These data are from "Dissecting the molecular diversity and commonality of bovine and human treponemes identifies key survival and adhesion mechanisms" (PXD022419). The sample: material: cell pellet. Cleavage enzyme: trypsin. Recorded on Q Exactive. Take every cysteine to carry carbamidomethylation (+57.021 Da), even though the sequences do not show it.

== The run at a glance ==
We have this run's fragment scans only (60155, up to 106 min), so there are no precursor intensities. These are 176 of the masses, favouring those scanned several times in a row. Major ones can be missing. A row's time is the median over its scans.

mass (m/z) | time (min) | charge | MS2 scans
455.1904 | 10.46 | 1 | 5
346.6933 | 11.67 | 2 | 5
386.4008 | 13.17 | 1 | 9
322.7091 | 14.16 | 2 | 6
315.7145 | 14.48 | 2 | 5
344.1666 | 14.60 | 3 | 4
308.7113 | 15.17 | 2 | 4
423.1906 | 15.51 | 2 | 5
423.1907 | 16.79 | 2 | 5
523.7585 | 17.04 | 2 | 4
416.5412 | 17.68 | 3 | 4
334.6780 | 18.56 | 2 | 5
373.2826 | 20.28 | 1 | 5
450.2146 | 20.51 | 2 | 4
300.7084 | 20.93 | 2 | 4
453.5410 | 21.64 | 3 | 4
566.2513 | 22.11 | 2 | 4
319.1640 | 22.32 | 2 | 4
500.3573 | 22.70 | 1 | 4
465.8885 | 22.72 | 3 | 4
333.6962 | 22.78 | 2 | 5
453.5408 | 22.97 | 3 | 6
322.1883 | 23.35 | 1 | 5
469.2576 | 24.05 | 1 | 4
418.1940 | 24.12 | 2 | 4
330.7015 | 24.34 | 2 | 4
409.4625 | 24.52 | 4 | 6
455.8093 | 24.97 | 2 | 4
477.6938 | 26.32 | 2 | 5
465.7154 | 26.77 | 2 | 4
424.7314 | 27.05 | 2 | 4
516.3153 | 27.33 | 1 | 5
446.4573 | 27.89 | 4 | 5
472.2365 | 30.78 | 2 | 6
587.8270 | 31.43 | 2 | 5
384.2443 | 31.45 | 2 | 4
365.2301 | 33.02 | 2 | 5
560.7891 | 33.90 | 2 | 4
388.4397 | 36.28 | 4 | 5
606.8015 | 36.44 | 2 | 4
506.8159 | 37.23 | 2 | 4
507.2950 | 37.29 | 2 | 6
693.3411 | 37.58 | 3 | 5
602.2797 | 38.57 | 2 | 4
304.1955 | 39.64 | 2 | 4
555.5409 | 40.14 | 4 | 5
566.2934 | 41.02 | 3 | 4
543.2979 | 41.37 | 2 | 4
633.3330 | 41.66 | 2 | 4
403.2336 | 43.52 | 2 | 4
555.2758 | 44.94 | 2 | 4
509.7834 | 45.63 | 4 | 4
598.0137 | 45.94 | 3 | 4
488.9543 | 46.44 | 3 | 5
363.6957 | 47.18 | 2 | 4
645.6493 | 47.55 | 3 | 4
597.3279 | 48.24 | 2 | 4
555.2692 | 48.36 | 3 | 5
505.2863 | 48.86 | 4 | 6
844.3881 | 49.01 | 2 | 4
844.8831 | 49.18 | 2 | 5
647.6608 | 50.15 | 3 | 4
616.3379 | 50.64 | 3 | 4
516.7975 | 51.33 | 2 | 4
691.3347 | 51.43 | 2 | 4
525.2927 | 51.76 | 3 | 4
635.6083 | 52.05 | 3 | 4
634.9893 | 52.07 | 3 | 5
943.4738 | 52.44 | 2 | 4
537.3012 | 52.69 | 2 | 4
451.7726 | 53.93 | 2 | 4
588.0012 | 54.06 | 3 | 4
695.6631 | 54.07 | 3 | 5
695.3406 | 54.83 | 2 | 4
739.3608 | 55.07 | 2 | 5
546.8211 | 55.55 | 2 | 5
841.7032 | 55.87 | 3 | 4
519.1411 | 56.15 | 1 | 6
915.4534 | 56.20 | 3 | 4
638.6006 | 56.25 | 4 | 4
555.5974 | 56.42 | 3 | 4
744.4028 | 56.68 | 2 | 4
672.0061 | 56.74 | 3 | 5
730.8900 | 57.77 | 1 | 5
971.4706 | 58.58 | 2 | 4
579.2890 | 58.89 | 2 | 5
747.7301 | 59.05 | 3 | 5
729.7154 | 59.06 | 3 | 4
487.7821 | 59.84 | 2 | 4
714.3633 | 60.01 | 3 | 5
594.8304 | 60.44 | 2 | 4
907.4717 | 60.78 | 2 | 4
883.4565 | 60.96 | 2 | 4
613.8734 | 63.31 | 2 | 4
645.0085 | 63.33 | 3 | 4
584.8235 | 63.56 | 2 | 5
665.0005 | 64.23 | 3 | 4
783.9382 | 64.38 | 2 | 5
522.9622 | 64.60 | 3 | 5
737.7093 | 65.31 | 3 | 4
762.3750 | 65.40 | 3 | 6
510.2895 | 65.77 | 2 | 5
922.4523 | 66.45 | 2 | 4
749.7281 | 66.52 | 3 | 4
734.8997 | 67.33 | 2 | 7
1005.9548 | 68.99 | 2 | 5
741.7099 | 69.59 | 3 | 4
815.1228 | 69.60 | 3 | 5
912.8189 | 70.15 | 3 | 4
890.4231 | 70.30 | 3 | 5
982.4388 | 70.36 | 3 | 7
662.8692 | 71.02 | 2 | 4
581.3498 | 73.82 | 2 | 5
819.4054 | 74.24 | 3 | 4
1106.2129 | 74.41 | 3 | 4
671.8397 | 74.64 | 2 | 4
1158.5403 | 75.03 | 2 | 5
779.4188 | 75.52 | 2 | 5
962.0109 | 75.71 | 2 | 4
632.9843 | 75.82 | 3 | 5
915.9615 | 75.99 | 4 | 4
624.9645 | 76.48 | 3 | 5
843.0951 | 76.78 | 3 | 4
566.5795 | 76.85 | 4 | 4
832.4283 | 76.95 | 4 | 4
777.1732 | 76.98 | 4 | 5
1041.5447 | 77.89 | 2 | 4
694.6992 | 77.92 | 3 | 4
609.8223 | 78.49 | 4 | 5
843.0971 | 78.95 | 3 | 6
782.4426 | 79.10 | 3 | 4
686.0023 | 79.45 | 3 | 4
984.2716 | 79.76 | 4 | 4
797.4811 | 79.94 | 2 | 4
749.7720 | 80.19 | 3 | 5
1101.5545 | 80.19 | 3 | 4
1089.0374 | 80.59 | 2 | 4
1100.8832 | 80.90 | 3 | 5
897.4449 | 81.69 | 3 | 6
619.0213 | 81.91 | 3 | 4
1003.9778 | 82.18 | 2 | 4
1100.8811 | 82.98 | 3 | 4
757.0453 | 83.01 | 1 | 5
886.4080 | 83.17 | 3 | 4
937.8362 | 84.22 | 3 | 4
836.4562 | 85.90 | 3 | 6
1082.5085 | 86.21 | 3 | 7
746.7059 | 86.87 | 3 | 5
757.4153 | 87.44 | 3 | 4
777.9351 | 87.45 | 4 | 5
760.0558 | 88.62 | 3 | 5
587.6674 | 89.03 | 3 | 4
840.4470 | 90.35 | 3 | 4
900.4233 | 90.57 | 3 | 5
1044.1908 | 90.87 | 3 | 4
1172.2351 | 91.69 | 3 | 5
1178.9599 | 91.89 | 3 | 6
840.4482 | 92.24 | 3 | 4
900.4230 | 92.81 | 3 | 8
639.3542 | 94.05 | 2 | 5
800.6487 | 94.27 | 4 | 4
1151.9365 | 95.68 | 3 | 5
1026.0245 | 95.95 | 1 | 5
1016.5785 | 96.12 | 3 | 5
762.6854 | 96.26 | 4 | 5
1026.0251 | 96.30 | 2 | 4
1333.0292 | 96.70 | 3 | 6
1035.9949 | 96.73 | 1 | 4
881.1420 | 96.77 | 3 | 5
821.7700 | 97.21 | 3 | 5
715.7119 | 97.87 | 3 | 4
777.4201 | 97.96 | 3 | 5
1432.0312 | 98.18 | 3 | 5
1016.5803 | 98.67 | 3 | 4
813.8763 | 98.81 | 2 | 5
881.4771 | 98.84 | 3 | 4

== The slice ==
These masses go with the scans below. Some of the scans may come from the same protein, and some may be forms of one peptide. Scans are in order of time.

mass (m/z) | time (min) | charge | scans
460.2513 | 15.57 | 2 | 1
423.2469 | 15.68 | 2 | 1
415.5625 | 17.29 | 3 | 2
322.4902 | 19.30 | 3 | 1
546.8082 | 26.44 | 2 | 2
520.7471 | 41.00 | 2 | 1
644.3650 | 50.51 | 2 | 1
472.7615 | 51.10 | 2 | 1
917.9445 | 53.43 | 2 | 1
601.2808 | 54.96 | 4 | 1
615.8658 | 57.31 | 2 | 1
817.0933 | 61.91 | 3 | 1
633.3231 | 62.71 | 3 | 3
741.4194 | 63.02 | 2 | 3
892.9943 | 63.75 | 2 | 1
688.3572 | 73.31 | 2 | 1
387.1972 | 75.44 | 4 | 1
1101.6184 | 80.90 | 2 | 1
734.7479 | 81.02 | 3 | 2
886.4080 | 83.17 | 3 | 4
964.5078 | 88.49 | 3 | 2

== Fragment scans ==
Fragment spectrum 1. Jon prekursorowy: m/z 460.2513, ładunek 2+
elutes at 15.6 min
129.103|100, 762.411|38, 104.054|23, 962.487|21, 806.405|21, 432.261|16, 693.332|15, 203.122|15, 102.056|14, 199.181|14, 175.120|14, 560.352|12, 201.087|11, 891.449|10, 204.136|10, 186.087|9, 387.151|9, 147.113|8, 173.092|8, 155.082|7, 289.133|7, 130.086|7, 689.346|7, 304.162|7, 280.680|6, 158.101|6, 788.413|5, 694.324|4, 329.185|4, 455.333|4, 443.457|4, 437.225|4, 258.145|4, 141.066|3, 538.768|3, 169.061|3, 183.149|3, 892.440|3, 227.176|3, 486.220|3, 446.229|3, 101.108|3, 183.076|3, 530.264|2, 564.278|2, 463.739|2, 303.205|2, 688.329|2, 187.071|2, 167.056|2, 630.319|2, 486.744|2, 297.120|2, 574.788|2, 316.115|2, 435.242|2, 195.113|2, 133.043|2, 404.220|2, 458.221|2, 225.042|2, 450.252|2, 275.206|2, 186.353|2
Rank 1: ILEECKK, fairly confident
Labelled peaks: imm. K 101.108 | imm. E 102.056 | y1-H2O+ 129.103 | y1-NH3+ 130.086 | imm. C(cam) 133.043 | y1+ 147.113 | a2+ 199.181 | b2+ 227.176 | y2+ 275.206 | y3+ 435.242 | y4+ 564.278 | y5+ 693.332 | y6+ 806.405

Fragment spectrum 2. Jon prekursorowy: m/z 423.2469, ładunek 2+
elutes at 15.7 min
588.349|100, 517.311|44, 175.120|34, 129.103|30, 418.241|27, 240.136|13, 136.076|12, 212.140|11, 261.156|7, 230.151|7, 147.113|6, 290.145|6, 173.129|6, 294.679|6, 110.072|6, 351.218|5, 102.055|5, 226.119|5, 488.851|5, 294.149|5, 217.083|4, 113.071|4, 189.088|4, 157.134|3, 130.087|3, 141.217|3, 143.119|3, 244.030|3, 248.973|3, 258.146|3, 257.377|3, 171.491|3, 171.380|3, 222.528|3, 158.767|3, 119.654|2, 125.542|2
Rank 1: GSLAVKDR, confident
Labelled peaks: y1+ 175.120 | a3+ 230.151 | b3-H2O+ 240.136 | b3+ 258.146 | y2+ 290.145 | y5++ 294.679 | y6++ 351.218 | y3+ 418.241 | y4+ 517.311 | y5+ 588.349

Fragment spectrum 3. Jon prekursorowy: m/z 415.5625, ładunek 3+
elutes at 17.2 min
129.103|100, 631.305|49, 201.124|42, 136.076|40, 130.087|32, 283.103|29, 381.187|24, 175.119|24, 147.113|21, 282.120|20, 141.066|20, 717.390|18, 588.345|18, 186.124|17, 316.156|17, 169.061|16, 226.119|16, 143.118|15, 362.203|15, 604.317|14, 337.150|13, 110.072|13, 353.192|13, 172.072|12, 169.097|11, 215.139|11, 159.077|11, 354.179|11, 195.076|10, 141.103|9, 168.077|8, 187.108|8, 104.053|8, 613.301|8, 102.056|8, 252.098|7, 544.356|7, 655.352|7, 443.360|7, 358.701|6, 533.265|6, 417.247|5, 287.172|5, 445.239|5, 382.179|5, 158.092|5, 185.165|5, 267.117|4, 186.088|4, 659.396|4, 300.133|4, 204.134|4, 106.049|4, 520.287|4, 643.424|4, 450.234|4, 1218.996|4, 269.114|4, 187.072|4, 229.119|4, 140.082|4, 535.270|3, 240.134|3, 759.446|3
Rank 1: no reliable match

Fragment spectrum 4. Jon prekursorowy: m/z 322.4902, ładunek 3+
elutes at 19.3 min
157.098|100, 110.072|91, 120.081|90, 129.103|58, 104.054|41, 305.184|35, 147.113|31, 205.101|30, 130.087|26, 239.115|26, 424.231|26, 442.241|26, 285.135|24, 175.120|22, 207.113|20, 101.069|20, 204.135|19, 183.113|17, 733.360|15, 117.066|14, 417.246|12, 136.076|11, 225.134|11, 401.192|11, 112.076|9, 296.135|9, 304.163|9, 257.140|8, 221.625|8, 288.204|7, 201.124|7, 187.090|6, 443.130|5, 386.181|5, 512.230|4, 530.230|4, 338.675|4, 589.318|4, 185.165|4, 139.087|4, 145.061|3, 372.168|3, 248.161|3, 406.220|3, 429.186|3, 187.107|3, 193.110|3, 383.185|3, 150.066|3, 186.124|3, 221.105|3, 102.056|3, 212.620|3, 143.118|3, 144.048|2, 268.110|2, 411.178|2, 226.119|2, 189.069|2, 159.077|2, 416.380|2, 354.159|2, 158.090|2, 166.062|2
Rank 1: TMGSFHTGK, confident
Labelled peaks: imm. M 104.054 | imm. H 110.072 | int(GS-CO) 117.066 | imm. F 120.081 | y1-H2O+ 129.103 | y1-NH3+ 130.087 | int(GS) 145.061 | y1+ 147.113 | int(TG) 159.077 | y2-H2O+ 186.124 | y2-NH3+ 187.107 | int(MG) 189.069 | y2+ 204.135 | a2+ 205.101 | y4-H2O++ 212.620 | int(HT-H2O) 221.105 | y4++ 221.625 | y6+++ 226.119 | int(HT) 239.115 | int(FH-CO) 257.140 | int(FH) 285.135 | int(HTG) 296.135 | y3+ 305.184 | y6++ 338.675 | int(SFH-H2O) 354.159 | int(SFH) 372.168 | int(FHT) 386.181 | y4-H2O+ 424.231 | y4+ 442.241 | y5+ 589.318 | y7+ 733.360

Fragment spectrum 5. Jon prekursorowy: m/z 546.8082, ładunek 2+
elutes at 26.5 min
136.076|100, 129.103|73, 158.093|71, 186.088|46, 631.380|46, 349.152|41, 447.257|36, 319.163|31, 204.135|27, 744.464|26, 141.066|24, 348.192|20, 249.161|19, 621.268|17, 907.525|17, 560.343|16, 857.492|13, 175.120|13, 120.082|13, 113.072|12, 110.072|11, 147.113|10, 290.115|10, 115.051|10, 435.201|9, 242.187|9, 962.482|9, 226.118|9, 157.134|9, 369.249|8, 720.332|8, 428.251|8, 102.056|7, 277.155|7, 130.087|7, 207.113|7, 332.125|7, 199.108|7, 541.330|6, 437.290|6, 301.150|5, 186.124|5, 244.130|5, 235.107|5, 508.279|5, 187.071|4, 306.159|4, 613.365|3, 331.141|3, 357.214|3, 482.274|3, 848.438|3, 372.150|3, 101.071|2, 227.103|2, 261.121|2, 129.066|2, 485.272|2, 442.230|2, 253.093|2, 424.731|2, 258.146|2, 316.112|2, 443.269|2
Rank 1: NAYIAIKDGK, fairly confident
Labelled peaks: y1-H2O+ 129.103 | y1-NH3+ 130.087 | imm. Y 136.076 | y1+ 147.113 | a2+ 158.093 | b2+ 186.088 | y2-H2O+ 186.124 | y2+ 204.135 | int(AY-CO) 207.113 | int(AY) 235.107 | int(IK) 242.187 | int(KD) 244.130 | int(YI-CO) 249.161 | int(YI) 277.155 | y3-H2O+ 301.150 | y3+ 319.163 | b3-H2O+ 331.141 | b3-NH3+ 332.125 | int(AYI) 348.192 | b3+ 349.152 | int(IKD) 357.214 | int(AIKD) 428.251 | y4+ 447.257 | y5+ 560.343 | y6-H2O+ 613.365 | y6+ 631.380 | y7+ 744.464 | y8+ 907.525
Looks chimeric with: GGEQVADEMR (2+, m/z 546.25): b2+ 115.051 | y1+ 175.120 | y2+ 306.159 | b4+ 372.150 | y3+ 435.201 | y5+ 621.268 | y6+ 720.332

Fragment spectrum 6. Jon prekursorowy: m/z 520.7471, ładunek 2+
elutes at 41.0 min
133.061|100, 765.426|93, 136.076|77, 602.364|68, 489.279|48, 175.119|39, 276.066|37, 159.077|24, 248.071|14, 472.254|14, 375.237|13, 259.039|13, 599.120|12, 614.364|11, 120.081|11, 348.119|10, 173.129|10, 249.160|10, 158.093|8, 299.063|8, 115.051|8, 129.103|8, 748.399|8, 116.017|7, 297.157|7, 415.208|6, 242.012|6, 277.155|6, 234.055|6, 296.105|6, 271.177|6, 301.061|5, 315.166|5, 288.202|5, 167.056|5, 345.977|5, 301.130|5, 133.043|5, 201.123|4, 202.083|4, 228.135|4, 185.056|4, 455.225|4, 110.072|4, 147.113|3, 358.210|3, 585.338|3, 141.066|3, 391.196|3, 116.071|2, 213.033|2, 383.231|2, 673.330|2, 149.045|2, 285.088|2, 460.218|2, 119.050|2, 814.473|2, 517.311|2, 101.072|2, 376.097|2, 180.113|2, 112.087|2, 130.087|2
Rank 1: DCYLNSIR, confident
Labelled peaks: imm. R-NH3 112.087 | imm. C(cam) 133.043 | imm. Y 136.076 | y1-NH3+ 158.093 | int(SI-CO) 173.129 | y1+ 175.119 | int(SI) 201.123 | int(NS) 202.083 | int(LN) 228.135 | a2+ 248.071 | int(YL-CO) 249.160 | y2-NH3+ 271.177 | b2+ 276.066 | int(YL) 277.155 | y2+ 288.202 | int(LNS-H2O) 297.157 | int(LNS) 315.166 | y3-NH3+ 358.210 | y3+ 375.237 | int(YLN) 391.196 | y4-NH3+ 472.254 | y4+ 489.279 | y5-NH3+ 585.338 | y5+ 602.364 | y6-NH3+ 748.399 | y6+ 765.426

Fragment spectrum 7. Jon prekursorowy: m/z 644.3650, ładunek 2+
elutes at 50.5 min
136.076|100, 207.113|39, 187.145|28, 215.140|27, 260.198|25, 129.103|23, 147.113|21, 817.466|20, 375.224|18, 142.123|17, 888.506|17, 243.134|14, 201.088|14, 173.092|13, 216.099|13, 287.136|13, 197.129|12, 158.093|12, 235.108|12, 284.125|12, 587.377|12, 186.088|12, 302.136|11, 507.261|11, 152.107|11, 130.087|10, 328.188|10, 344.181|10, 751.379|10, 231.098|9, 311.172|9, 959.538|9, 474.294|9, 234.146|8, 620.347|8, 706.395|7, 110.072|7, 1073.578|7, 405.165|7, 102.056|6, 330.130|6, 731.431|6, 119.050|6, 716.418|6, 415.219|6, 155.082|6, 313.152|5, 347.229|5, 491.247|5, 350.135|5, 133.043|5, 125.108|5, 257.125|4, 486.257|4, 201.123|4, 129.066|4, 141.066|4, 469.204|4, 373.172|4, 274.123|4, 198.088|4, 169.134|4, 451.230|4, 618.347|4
Rank 1: LTNAATELVDLK, confident
Labelled peaks: imm. E 102.056 | y1-H2O+ 129.103 | y1-NH3+ 130.087 | y1+ 147.113 | a2+ 187.145 | b2-H2O+ 197.129 | b2+ 215.140 | int(NAA) 257.125 | y2+ 260.198 | int(ATE-H2O) 284.125 | int(TNA) 287.136 | int(ATE) 302.136 | b3-H2O+ 311.172 | int(LVD) 328.188 | int(TEL) 344.181 | int(AATE) 373.172 | y3+ 375.224 | int(ATEL) 415.219 | y4+ 474.294 | y5+ 587.377 | y6+ 716.418 | y7+ 817.466 | y8+ 888.506 | y9+ 959.538 | y10+ 1073.578
Looks chimeric with: YADSVMLCLSK (2+, m/z 643.81): y2+ 234.146 | b2+ 235.108 | y3+ 347.229 | b3+ 350.135 | y4+ 507.261 | y5+ 620.347 | y6+ 751.379

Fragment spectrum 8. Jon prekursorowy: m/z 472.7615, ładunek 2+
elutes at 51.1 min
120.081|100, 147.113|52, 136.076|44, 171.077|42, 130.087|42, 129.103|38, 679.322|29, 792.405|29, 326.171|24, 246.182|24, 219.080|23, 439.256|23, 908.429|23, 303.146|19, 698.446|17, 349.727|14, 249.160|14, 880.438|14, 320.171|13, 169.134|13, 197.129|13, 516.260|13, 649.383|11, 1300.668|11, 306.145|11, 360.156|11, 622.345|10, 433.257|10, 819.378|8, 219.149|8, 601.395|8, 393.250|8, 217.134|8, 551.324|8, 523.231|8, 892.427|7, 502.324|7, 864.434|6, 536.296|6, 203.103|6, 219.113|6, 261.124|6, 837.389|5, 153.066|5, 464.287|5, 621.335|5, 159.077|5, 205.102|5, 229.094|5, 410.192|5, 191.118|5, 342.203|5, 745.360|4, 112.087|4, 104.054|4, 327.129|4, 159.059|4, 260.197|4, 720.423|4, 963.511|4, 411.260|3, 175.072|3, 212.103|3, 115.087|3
Rank 1: DMPVELIK, confident
Labelled peaks: imm. M 104.054 | y1-H2O+ 129.103 | y1-NH3+ 130.087 | y1+ 147.113 | a2+ 219.080 | y2+ 260.197 | y6++ 349.727 | y4+ 502.324 | y5+ 601.395 | y6+ 698.446
Looks chimeric with: LYRPFDASAFVK (3+, m/z 471.92): y2+ 246.182 | y3+ 393.250 | b3+ 433.257 | y4+ 464.287 | y5+ 551.324 | b6+ 792.405 | y11+ 1300.668

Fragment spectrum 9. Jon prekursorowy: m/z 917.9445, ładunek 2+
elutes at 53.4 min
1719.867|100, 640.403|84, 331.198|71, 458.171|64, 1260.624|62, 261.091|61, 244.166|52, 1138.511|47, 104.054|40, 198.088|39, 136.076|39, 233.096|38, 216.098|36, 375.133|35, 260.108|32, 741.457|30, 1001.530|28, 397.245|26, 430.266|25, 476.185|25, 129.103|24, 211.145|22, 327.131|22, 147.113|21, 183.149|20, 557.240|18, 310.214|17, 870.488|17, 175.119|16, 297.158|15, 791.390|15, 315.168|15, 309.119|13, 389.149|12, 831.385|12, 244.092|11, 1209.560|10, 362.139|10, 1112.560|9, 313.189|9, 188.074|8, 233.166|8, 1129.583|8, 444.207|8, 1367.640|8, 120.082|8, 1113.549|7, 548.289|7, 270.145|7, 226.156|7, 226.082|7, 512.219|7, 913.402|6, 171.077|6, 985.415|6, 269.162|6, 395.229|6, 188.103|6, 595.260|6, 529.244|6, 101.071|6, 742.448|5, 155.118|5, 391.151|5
Rank 1: MENTVMQMETPIVSPK, confident
Labelled peaks: imm. Q 101.071 | imm. M 104.054 | y1-H2O+ 129.103 | y1+ 147.113 | int(PI-CO) 183.149 | int(NT-CO) 188.103 | int(NT-H2O) 198.088 | int(PI) 211.145 | int(NT) 216.098 | int(EN-H2O) 226.082 | y2-H2O+ 226.156 | a2+ 233.096 | int(EN) 244.092 | y2+ 244.166 | int(MQ) 260.108 | b2+ 261.091 | int(NTV-H2O) 297.158 | int(PIV) 310.214 | y3-H2O+ 313.189 | int(NTV) 315.168 | y3+ 331.198 | int(MET) 362.139 | b3+ 375.133 | int(QME) 389.149 | int(PIVS) 397.245 | y4+ 430.266 | int(ENTV) 444.207 | b4-H2O+ 458.171 | b4+ 476.185 | b5-H2O+ 557.240 | y6+ 640.403 | y7+ 741.457 | y8+ 870.488 | y9+ 1001.530 | y10-NH3+ 1112.560 | y10+ 1129.583 | y11+ 1260.624

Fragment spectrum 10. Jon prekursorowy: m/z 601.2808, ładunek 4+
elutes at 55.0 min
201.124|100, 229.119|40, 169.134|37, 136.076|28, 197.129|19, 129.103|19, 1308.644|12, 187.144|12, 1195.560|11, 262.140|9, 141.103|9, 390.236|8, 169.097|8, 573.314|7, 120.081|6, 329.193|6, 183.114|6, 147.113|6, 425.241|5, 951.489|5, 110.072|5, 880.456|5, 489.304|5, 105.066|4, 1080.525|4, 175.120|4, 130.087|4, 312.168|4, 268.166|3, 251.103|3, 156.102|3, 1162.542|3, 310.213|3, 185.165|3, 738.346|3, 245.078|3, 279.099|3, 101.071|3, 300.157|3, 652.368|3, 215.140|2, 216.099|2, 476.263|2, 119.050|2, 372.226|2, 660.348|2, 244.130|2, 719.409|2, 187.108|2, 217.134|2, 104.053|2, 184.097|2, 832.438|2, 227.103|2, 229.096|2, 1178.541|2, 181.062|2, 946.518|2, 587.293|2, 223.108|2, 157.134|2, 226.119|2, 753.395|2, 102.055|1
Rank 1: KHEDLDVYDYDVSYSPFPGR, fairly confident
Labelled peaks: imm. E 102.055 | imm. H 110.072 | imm. F 120.081 | imm. Y 136.076 | y1+ 175.120 | y3-NH3+ 312.168 | y3+ 329.193 | y4+ 476.263 | y5+ 573.314 | y6+ 660.348 | b6+ 738.346
Looks chimeric with: DLAPVLDEANNYVKDK (3+, m/z 601.98): y1+ 147.113 | b2+ 229.119 | y2+ 262.140 | b3+ 300.157 | y3+ 390.236 | y4+ 489.304 | y5+ 652.368 | y7+ 880.456 | y8+ 951.489 | y10+ 1195.560 | y11+ 1308.644

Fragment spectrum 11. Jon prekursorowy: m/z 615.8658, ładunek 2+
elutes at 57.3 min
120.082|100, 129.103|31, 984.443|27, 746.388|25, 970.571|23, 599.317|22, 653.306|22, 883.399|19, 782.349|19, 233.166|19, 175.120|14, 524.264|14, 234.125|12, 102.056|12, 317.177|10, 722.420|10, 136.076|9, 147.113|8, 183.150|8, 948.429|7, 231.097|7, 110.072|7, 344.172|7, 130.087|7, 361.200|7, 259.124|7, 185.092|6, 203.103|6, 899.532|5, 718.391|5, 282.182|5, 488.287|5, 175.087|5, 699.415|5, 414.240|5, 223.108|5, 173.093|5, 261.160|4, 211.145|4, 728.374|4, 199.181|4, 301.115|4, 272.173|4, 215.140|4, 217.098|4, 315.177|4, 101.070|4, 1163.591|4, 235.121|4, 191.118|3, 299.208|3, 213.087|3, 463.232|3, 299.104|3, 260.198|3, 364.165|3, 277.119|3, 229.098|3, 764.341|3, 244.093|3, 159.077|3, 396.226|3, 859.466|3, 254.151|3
Rank 1: FIASLVQSIPR, confident
Labelled peaks: imm. Q 101.070 | imm. F 120.082 | y1+ 175.120 | a2+ 233.166 | b2+ 261.160 | y2+ 272.173 | y6+ 699.415 | y8+ 899.532 | y9+ 970.571

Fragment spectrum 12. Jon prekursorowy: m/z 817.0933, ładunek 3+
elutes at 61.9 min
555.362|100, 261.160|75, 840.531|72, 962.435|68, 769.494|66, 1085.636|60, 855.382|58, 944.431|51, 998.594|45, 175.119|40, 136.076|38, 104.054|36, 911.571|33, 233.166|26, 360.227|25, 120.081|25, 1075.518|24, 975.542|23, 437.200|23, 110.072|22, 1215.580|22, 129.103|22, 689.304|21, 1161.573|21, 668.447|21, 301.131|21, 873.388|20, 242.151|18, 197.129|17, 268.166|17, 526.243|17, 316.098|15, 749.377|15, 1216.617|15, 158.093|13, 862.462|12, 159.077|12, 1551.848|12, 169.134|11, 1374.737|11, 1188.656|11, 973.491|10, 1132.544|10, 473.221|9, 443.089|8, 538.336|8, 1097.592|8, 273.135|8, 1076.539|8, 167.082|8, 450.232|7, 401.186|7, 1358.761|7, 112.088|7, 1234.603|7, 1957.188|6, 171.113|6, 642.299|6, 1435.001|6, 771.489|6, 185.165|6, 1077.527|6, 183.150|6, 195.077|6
Rank 1: HYGPAYTTAIGTMSSAATLPVALR, confident
Labelled peaks: imm. M 104.054 | imm. H 110.072 | imm. R-NH3 112.088 | imm. Y 136.076 | y1-NH3+ 158.093 | int(GT) 159.077 | int(PV-CO) 169.134 | int(IG) 171.113 | y1+ 175.119 | int(PV) 197.129 | int(AIG) 242.151 | int(PVA) 268.166 | a2+ 273.135 | b2+ 301.131 | b4-H2O+ 437.200 | b5+ 526.243 | y5-NH3+ 538.336 | y5+ 555.362 | y6+ 668.447 | b6+ 689.304 | y7+ 769.494 | y8+ 840.531 | b8-H2O+ 873.388 | y9+ 911.571 | b9-H2O+ 944.431 | b9+ 962.435 | y10+ 998.594 | b10+ 1075.518 | y11+ 1085.636 | b11+ 1132.544 | b12-H2O+ 1215.580 | y14+ 1374.737

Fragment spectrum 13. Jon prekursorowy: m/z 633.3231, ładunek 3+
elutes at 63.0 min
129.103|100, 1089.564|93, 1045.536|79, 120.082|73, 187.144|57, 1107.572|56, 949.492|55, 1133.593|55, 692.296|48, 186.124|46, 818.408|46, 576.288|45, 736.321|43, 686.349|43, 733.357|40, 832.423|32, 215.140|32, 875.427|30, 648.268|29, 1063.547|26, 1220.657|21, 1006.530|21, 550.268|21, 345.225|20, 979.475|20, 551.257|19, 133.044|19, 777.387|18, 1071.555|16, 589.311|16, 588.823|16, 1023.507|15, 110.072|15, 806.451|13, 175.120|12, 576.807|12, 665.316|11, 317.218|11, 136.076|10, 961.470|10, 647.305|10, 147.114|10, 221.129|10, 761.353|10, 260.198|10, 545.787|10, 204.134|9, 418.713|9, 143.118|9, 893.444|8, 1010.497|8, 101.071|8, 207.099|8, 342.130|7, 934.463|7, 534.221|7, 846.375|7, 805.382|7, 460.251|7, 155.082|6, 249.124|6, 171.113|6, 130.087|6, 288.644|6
Rank 1: ILAHLEEVFCPEDLGR, fairly confident
Labelled peaks: imm. H 110.072 | imm. F 120.082 | imm. C(cam) 133.044 | y1+ 175.120 | y3+ 345.225 | y4+ 460.251 | y6+ 686.349 | b7+ 806.451 | y7+ 846.375

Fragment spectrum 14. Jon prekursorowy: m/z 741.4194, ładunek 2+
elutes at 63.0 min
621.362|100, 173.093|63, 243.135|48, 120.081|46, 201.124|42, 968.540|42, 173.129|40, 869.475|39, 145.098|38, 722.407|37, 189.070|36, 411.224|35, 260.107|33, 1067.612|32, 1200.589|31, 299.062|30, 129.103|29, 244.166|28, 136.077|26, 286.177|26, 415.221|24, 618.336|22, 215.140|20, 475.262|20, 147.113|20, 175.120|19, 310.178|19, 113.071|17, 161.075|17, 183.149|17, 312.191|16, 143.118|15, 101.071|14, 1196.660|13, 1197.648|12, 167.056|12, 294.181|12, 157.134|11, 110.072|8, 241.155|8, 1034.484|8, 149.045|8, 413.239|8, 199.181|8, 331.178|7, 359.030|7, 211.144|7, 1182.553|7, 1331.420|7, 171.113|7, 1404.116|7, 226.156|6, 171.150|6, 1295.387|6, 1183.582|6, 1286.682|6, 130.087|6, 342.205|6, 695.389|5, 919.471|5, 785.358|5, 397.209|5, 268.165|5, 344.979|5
Rank 1: TAIEVVFTPITYK, confident
Labelled peaks: imm. F 120.081 | y1-H2O+ 129.103 | y1-NH3+ 130.087 | imm. Y 136.077 | a2+ 145.098 | y1+ 147.113 | b2+ 173.093 | int(PI-CO) 183.149 | int(PI) 211.144 | int(IT) 215.140 | int(IE) 243.135 | b3-H2O+ 268.165 | b3+ 286.177 | int(TPI-H2O) 294.181 | y2+ 310.178 | int(TPI) 312.191 | int(IEV) 342.205 | b4-H2O+ 397.209 | y3+ 411.224 | int(AIEV) 413.239 | b4+ 415.221 | y5+ 621.362 | y6+ 722.407 | y7+ 869.475 | y8+ 968.540 | y9+ 1067.612 | y10+ 1196.660

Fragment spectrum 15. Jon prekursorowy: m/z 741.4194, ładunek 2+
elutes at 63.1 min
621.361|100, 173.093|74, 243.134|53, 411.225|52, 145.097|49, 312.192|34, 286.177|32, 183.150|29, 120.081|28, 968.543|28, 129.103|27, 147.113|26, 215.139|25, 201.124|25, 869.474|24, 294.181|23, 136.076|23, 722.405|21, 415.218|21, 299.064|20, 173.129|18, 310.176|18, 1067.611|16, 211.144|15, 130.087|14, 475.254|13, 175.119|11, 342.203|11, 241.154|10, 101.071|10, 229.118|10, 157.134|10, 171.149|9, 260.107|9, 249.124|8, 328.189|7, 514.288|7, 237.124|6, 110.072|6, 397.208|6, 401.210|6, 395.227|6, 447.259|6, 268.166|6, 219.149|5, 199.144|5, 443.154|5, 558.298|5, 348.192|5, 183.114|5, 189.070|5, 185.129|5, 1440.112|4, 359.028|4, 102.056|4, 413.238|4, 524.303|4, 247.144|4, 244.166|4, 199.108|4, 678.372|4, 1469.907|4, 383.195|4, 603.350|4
The same precursor as scan 14 and at about the same time. Recurring here: scan 14's y1+, y2+, y3+, y5+, y6+, y7+, y8+ and y9+.
Rank 1: TAIEVVFTPITYK, confident
Labelled peaks: imm. E 102.056 | imm. F 120.081 | y1-H2O+ 129.103 | y1-NH3+ 130.087 | imm. Y 136.076 | a2+ 145.097 | y1+ 147.113 | int(AI-CO) 157.134 | int(VV-CO) 171.149 | b2+ 173.093 | int(PI-CO) 183.150 | int(AI) 185.129 | int(TP) 199.108 | int(VV) 199.144 | int(EV-CO) 201.124 | int(PI) 211.144 | int(IT) 215.139 | int(VF-CO) 219.149 | int(EV) 229.118 | int(IE) 243.134 | int(VF) 247.144 | int(FT) 249.124 | b3-H2O+ 268.166 | b3+ 286.177 | int(TPI-H2O) 294.181 | y2+ 310.176 | int(TPI) 312.192 | int(EVV) 328.189 | int(IEV) 342.203 | int(VFT) 348.192 | b4-H2O+ 397.208 | y3+ 411.225 | int(AIEV) 413.238 | b4+ 415.218 | int(VVFT) 447.259 | int(EVVF) 475.254 | b5+ 514.288 | y4+ 524.303 | y5-H2O+ 603.350 | y5+ 621.361 | y6+ 722.405 | y7+ 869.474 | y8+ 968.543 | y9+ 1067.611

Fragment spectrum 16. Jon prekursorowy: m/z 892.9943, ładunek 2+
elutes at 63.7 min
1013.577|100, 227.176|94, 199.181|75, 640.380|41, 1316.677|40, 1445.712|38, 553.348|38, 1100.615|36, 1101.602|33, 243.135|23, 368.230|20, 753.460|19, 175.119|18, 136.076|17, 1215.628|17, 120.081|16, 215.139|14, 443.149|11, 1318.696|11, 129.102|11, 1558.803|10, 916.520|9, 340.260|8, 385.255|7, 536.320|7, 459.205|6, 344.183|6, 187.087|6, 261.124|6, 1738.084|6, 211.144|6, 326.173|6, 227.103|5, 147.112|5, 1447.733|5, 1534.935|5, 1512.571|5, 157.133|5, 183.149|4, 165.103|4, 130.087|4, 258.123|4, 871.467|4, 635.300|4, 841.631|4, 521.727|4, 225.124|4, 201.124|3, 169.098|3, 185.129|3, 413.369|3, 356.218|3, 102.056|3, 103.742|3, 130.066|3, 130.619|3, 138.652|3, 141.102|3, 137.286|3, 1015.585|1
Rank 1: LLLETDSPYLSPAPLR, confident
Labelled peaks: imm. E 102.056 | imm. Y 136.076 | int(PA-CO) 141.102 | int(PA) 169.098 | y1+ 175.119 | int(PL-CO) 183.149 | a2+ 199.181 | int(LS) 201.124 | int(PL) 211.144 | int(LE-CO) 215.139 | int(LE-H2O) 225.124 | b2+ 227.176 | int(LE) 243.135 | int(PY) 261.124 | int(LET-H2O) 326.173 | b3+ 340.260 | int(LET) 344.183 | int(LLE) 356.218 | y3-NH3+ 368.230 | y3+ 385.255 | int(LETD) 459.205 | y5-NH3+ 536.320 | y5+ 553.348 | y6+ 640.380 | y7+ 753.460 | y8+ 916.520 | y9+ 1013.577 | y10+ 1100.615 | y11+ 1215.628 | y12+ 1316.677 | y13+ 1445.712 | y14+ 1558.803

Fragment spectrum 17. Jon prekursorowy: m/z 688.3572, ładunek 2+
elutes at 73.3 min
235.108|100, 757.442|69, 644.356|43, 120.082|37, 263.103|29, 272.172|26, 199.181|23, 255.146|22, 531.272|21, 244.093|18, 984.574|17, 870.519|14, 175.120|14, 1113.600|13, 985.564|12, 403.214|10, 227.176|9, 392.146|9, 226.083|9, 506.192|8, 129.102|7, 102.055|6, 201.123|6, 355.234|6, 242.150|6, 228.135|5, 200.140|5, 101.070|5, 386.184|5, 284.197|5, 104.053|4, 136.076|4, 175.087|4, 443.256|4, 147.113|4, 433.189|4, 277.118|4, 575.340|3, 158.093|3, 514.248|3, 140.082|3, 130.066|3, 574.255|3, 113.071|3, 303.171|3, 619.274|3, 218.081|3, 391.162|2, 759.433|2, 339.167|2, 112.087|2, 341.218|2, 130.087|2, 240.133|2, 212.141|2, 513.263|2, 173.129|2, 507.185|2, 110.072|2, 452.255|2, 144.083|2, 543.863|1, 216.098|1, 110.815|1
Rank 1: DFENILLQMPR, confident
Labelled peaks: imm. Q 101.070 | imm. E 102.055 | imm. M 104.053 | imm. R-NH3 112.087 | imm. F 120.082 | y1-NH3+ 158.093 | y1+ 175.120 | int(IL-CO) 199.181 | int(NI-CO) 200.140 | int(EN-CO) 216.098 | int(EN-H2O) 226.083 | int(IL) 227.176 | int(NI) 228.135 | a2+ 235.108 | int(LQ) 242.150 | int(EN) 244.093 | y2-NH3+ 255.146 | b2+ 263.103 | y2+ 272.172 | int(FE) 277.118 | int(NIL) 341.218 | int(LLQ) 355.234 | y3-NH3+ 386.184 | int(FEN) 391.162 | b3+ 392.146 | y3+ 403.214 | b4+ 506.192 | y4-H2O+ 513.263 | y4-NH3+ 514.248 | y4+ 531.272 | b5+ 619.274 | y5+ 644.356 | y6+ 757.442 | y7+ 870.519 | y8+ 984.574 | y9+ 1113.600

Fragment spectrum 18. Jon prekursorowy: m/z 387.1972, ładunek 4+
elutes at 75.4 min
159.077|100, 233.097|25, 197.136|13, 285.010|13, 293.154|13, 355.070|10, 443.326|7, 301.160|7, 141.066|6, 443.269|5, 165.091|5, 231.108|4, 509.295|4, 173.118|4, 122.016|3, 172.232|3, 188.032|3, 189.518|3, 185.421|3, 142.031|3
Rank 1: none found

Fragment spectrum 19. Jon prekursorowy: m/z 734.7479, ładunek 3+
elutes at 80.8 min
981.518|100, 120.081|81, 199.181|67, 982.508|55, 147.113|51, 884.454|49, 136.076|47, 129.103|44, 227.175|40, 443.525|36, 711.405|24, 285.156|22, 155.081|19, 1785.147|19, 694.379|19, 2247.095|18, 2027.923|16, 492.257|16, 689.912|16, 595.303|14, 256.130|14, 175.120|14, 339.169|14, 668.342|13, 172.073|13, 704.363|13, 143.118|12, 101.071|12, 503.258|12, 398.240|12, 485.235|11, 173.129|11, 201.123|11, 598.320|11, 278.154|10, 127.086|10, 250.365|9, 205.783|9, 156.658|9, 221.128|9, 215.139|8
Rank 1: LLAEANVIGNLLPGTTFSLMK, fairly confident
Labelled peaks: imm. F 120.081 | int(PG-CO) 127.086 | y1-H2O+ 129.103 | y1+ 147.113 | int(PG) 155.081 | int(GN) 172.073 | int(SL-CO) 173.129 | a2+ 199.181 | int(SL) 201.123 | b2+ 227.175 | int(PGT) 256.130 | y2+ 278.154 | int(ANV) 285.156 | int(ANVI) 398.240 | b6-NH3+ 595.303 | b7-NH3+ 694.379 | b7+ 711.405 | y8+ 884.454 | y9+ 981.518

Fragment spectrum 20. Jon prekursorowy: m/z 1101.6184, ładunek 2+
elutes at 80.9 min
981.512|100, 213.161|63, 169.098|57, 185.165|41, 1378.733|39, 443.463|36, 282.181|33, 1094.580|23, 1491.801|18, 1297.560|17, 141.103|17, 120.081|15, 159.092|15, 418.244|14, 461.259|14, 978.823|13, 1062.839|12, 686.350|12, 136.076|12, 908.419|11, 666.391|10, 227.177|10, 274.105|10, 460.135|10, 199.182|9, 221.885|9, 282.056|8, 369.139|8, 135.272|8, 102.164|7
Rank 1: LLAEANVIGNLLPGTTFSLMK, fairly confident
Labelled peaks: imm. F 120.081 | a2+ 199.182 | b2+ 227.177 | y9+ 981.512 | y10+ 1094.580 | y13+ 1378.733 | y14+ 1491.801

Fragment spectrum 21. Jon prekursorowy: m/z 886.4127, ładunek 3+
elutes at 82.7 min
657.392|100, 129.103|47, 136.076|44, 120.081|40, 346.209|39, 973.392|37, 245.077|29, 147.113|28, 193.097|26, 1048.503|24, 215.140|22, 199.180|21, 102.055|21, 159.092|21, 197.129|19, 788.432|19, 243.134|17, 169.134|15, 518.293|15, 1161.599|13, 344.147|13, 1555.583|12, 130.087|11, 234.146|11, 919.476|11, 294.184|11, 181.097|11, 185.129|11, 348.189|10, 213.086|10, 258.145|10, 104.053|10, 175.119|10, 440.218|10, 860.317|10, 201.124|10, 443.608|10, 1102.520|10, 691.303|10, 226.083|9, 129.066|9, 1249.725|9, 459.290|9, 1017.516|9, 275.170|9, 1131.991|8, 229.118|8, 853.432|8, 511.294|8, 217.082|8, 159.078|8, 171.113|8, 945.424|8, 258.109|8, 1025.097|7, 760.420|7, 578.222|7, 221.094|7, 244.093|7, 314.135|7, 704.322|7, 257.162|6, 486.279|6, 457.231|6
Rank 1: GYENNPDTYVDEVIEMMPTIAQK, confident
Labelled peaks: imm. E 102.055 | imm. M 104.053 | y1-H2O+ 129.103 | y1-NH3+ 130.087 | imm. Y 136.076 | y1+ 147.113 | a2+ 193.097 | b2+ 221.094 | y2-H2O+ 257.162 | y2-NH3+ 258.145 | y2+ 275.170 | int(PDT) 314.135 | int(VDE) 344.147 | y3+ 346.209 | int(DEVI) 457.231 | y4+ 459.290 | b5+ 578.222 | y6+ 657.392 | y7+ 788.432 | y8+ 919.476 | y9+ 1048.503 | y10+ 1161.599

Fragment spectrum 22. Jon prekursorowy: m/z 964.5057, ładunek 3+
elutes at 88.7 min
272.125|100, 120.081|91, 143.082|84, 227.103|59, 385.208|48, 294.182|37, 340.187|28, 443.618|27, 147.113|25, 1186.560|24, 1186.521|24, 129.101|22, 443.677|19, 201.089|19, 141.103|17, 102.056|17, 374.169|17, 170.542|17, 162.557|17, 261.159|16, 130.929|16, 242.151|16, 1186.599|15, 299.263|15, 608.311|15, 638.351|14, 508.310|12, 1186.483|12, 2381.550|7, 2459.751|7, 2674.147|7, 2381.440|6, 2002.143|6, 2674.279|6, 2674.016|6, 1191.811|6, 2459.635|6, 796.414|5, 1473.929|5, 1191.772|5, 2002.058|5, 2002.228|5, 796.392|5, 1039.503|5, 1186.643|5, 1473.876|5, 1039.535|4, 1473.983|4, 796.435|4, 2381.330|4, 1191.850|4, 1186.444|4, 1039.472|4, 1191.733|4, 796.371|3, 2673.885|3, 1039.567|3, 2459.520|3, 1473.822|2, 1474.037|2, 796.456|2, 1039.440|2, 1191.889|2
Rank 1: AAEILQISEPELANLIFENCQTLFK, fairly confident
Labelled peaks: imm. E 102.056 | imm. F 120.081 | y1-H2O+ 129.101 | b2+ 143.082 | y1+ 147.113 | int(AE) 201.089 | int(EP) 227.103 | int(LQ) 242.151 | int(IF) 261.159 | b3+ 272.125 | y2+ 294.182 | int(PEL) 340.187 | b4+ 385.208 | y4+ 508.310 | int(PELANL) 638.351 | y6+ 796.392 | y8+ 1039.503 | y9+ 1186.560

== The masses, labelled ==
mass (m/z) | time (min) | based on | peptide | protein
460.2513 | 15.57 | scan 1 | ILEECKK | ymdB
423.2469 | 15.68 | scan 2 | GSLAVKDR | hutI
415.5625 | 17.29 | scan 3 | unknown | -
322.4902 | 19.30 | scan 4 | TMGSFHTGK | hutI
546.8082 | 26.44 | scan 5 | NAYIAIKDGK | hutI
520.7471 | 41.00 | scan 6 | DCYLNSIR | ymdB
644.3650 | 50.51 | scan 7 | LTNAATELVDLK | hutI
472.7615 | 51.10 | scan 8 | DMPVELIK | hutI
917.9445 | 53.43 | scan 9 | MENTVMQMETPIVSPK | Probable queuosine precursor transporter (A0A0B7GT85)
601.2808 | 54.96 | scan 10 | KHEDLDVYDYDVSYSPFPGR | Probable queuosine precursor transporter (A0A0B7GT85)
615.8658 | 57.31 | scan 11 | FIASLVQSIPR | Hydrolase, TatD family (A0A0B7GZX3)
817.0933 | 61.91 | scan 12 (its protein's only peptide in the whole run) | HYGPAYTTAIGTMSSAATLPVALR | a variant or close relative of Dicarboxylate/amino acid:cation symporter (A0AA87NQA9) (rests on one peptide)
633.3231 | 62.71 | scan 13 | ILAHLEEVFCPEDLGR | hutI
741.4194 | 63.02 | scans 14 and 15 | TAIEVVFTPITYK | Probable queuosine precursor transporter (A0A0B7GT85)
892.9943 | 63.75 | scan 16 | LLLETDSPYLSPAPLR | Hydrolase, TatD family (A0A0B7GZX3)
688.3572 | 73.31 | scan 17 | DFENILLQMPR | Probable queuosine precursor transporter (A0A0B7GT85)
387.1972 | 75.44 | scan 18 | unknown | -
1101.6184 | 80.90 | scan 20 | LLAEANVIGNLLPGTTFSLMK | hutI
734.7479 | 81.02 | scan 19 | LLAEANVIGNLLPGTTFSLMK | hutI
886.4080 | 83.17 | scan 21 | GYENNPDTYVDEVIEMMPTIAQK | hutI
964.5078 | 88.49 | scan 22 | AAEILQISEPELANLIFENCQTLFK | Hydrolase, TatD family (A0A0B7GZX3)

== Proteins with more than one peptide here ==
- Scans 1 and 6: 2 peptides of O-acetyl-ADP-ribose deacetylase (ymdB, A0A0B7GXY3, Treponema phagedenis). These scans cover residues 45-51 and 98-105 of its 181 residues.
- Scans 2, 4, 5, 7, 8, 13, 19, 20 and 21: 8 peptides of Imidazolonepropionase (hutI, A0A0B7H2H9, Treponema phagedenis). These scans cover residues 6-21, 36-45, 58-69, 173-180, 191-213, 284-304, 371-379 and 410-417 of its 420 residues.
- Scans 9, 10, 14, 15 and 17: 4 peptides of Probable queuosine precursor transporter (TPHV1_210087, A0A0B7GT85, Treponema phagedenis). These scans cover residues 1-16, 111-121, 198-210 and 217-236 of its 236 residues.
- Scans 11, 16 and 22: 3 peptides of Hydrolase, TatD family (FUT82_12840, A0A0B7GZX3, Treponema phagedenis). These scans cover residues 213-223, 226-241 and 257-281 of its 283 residues.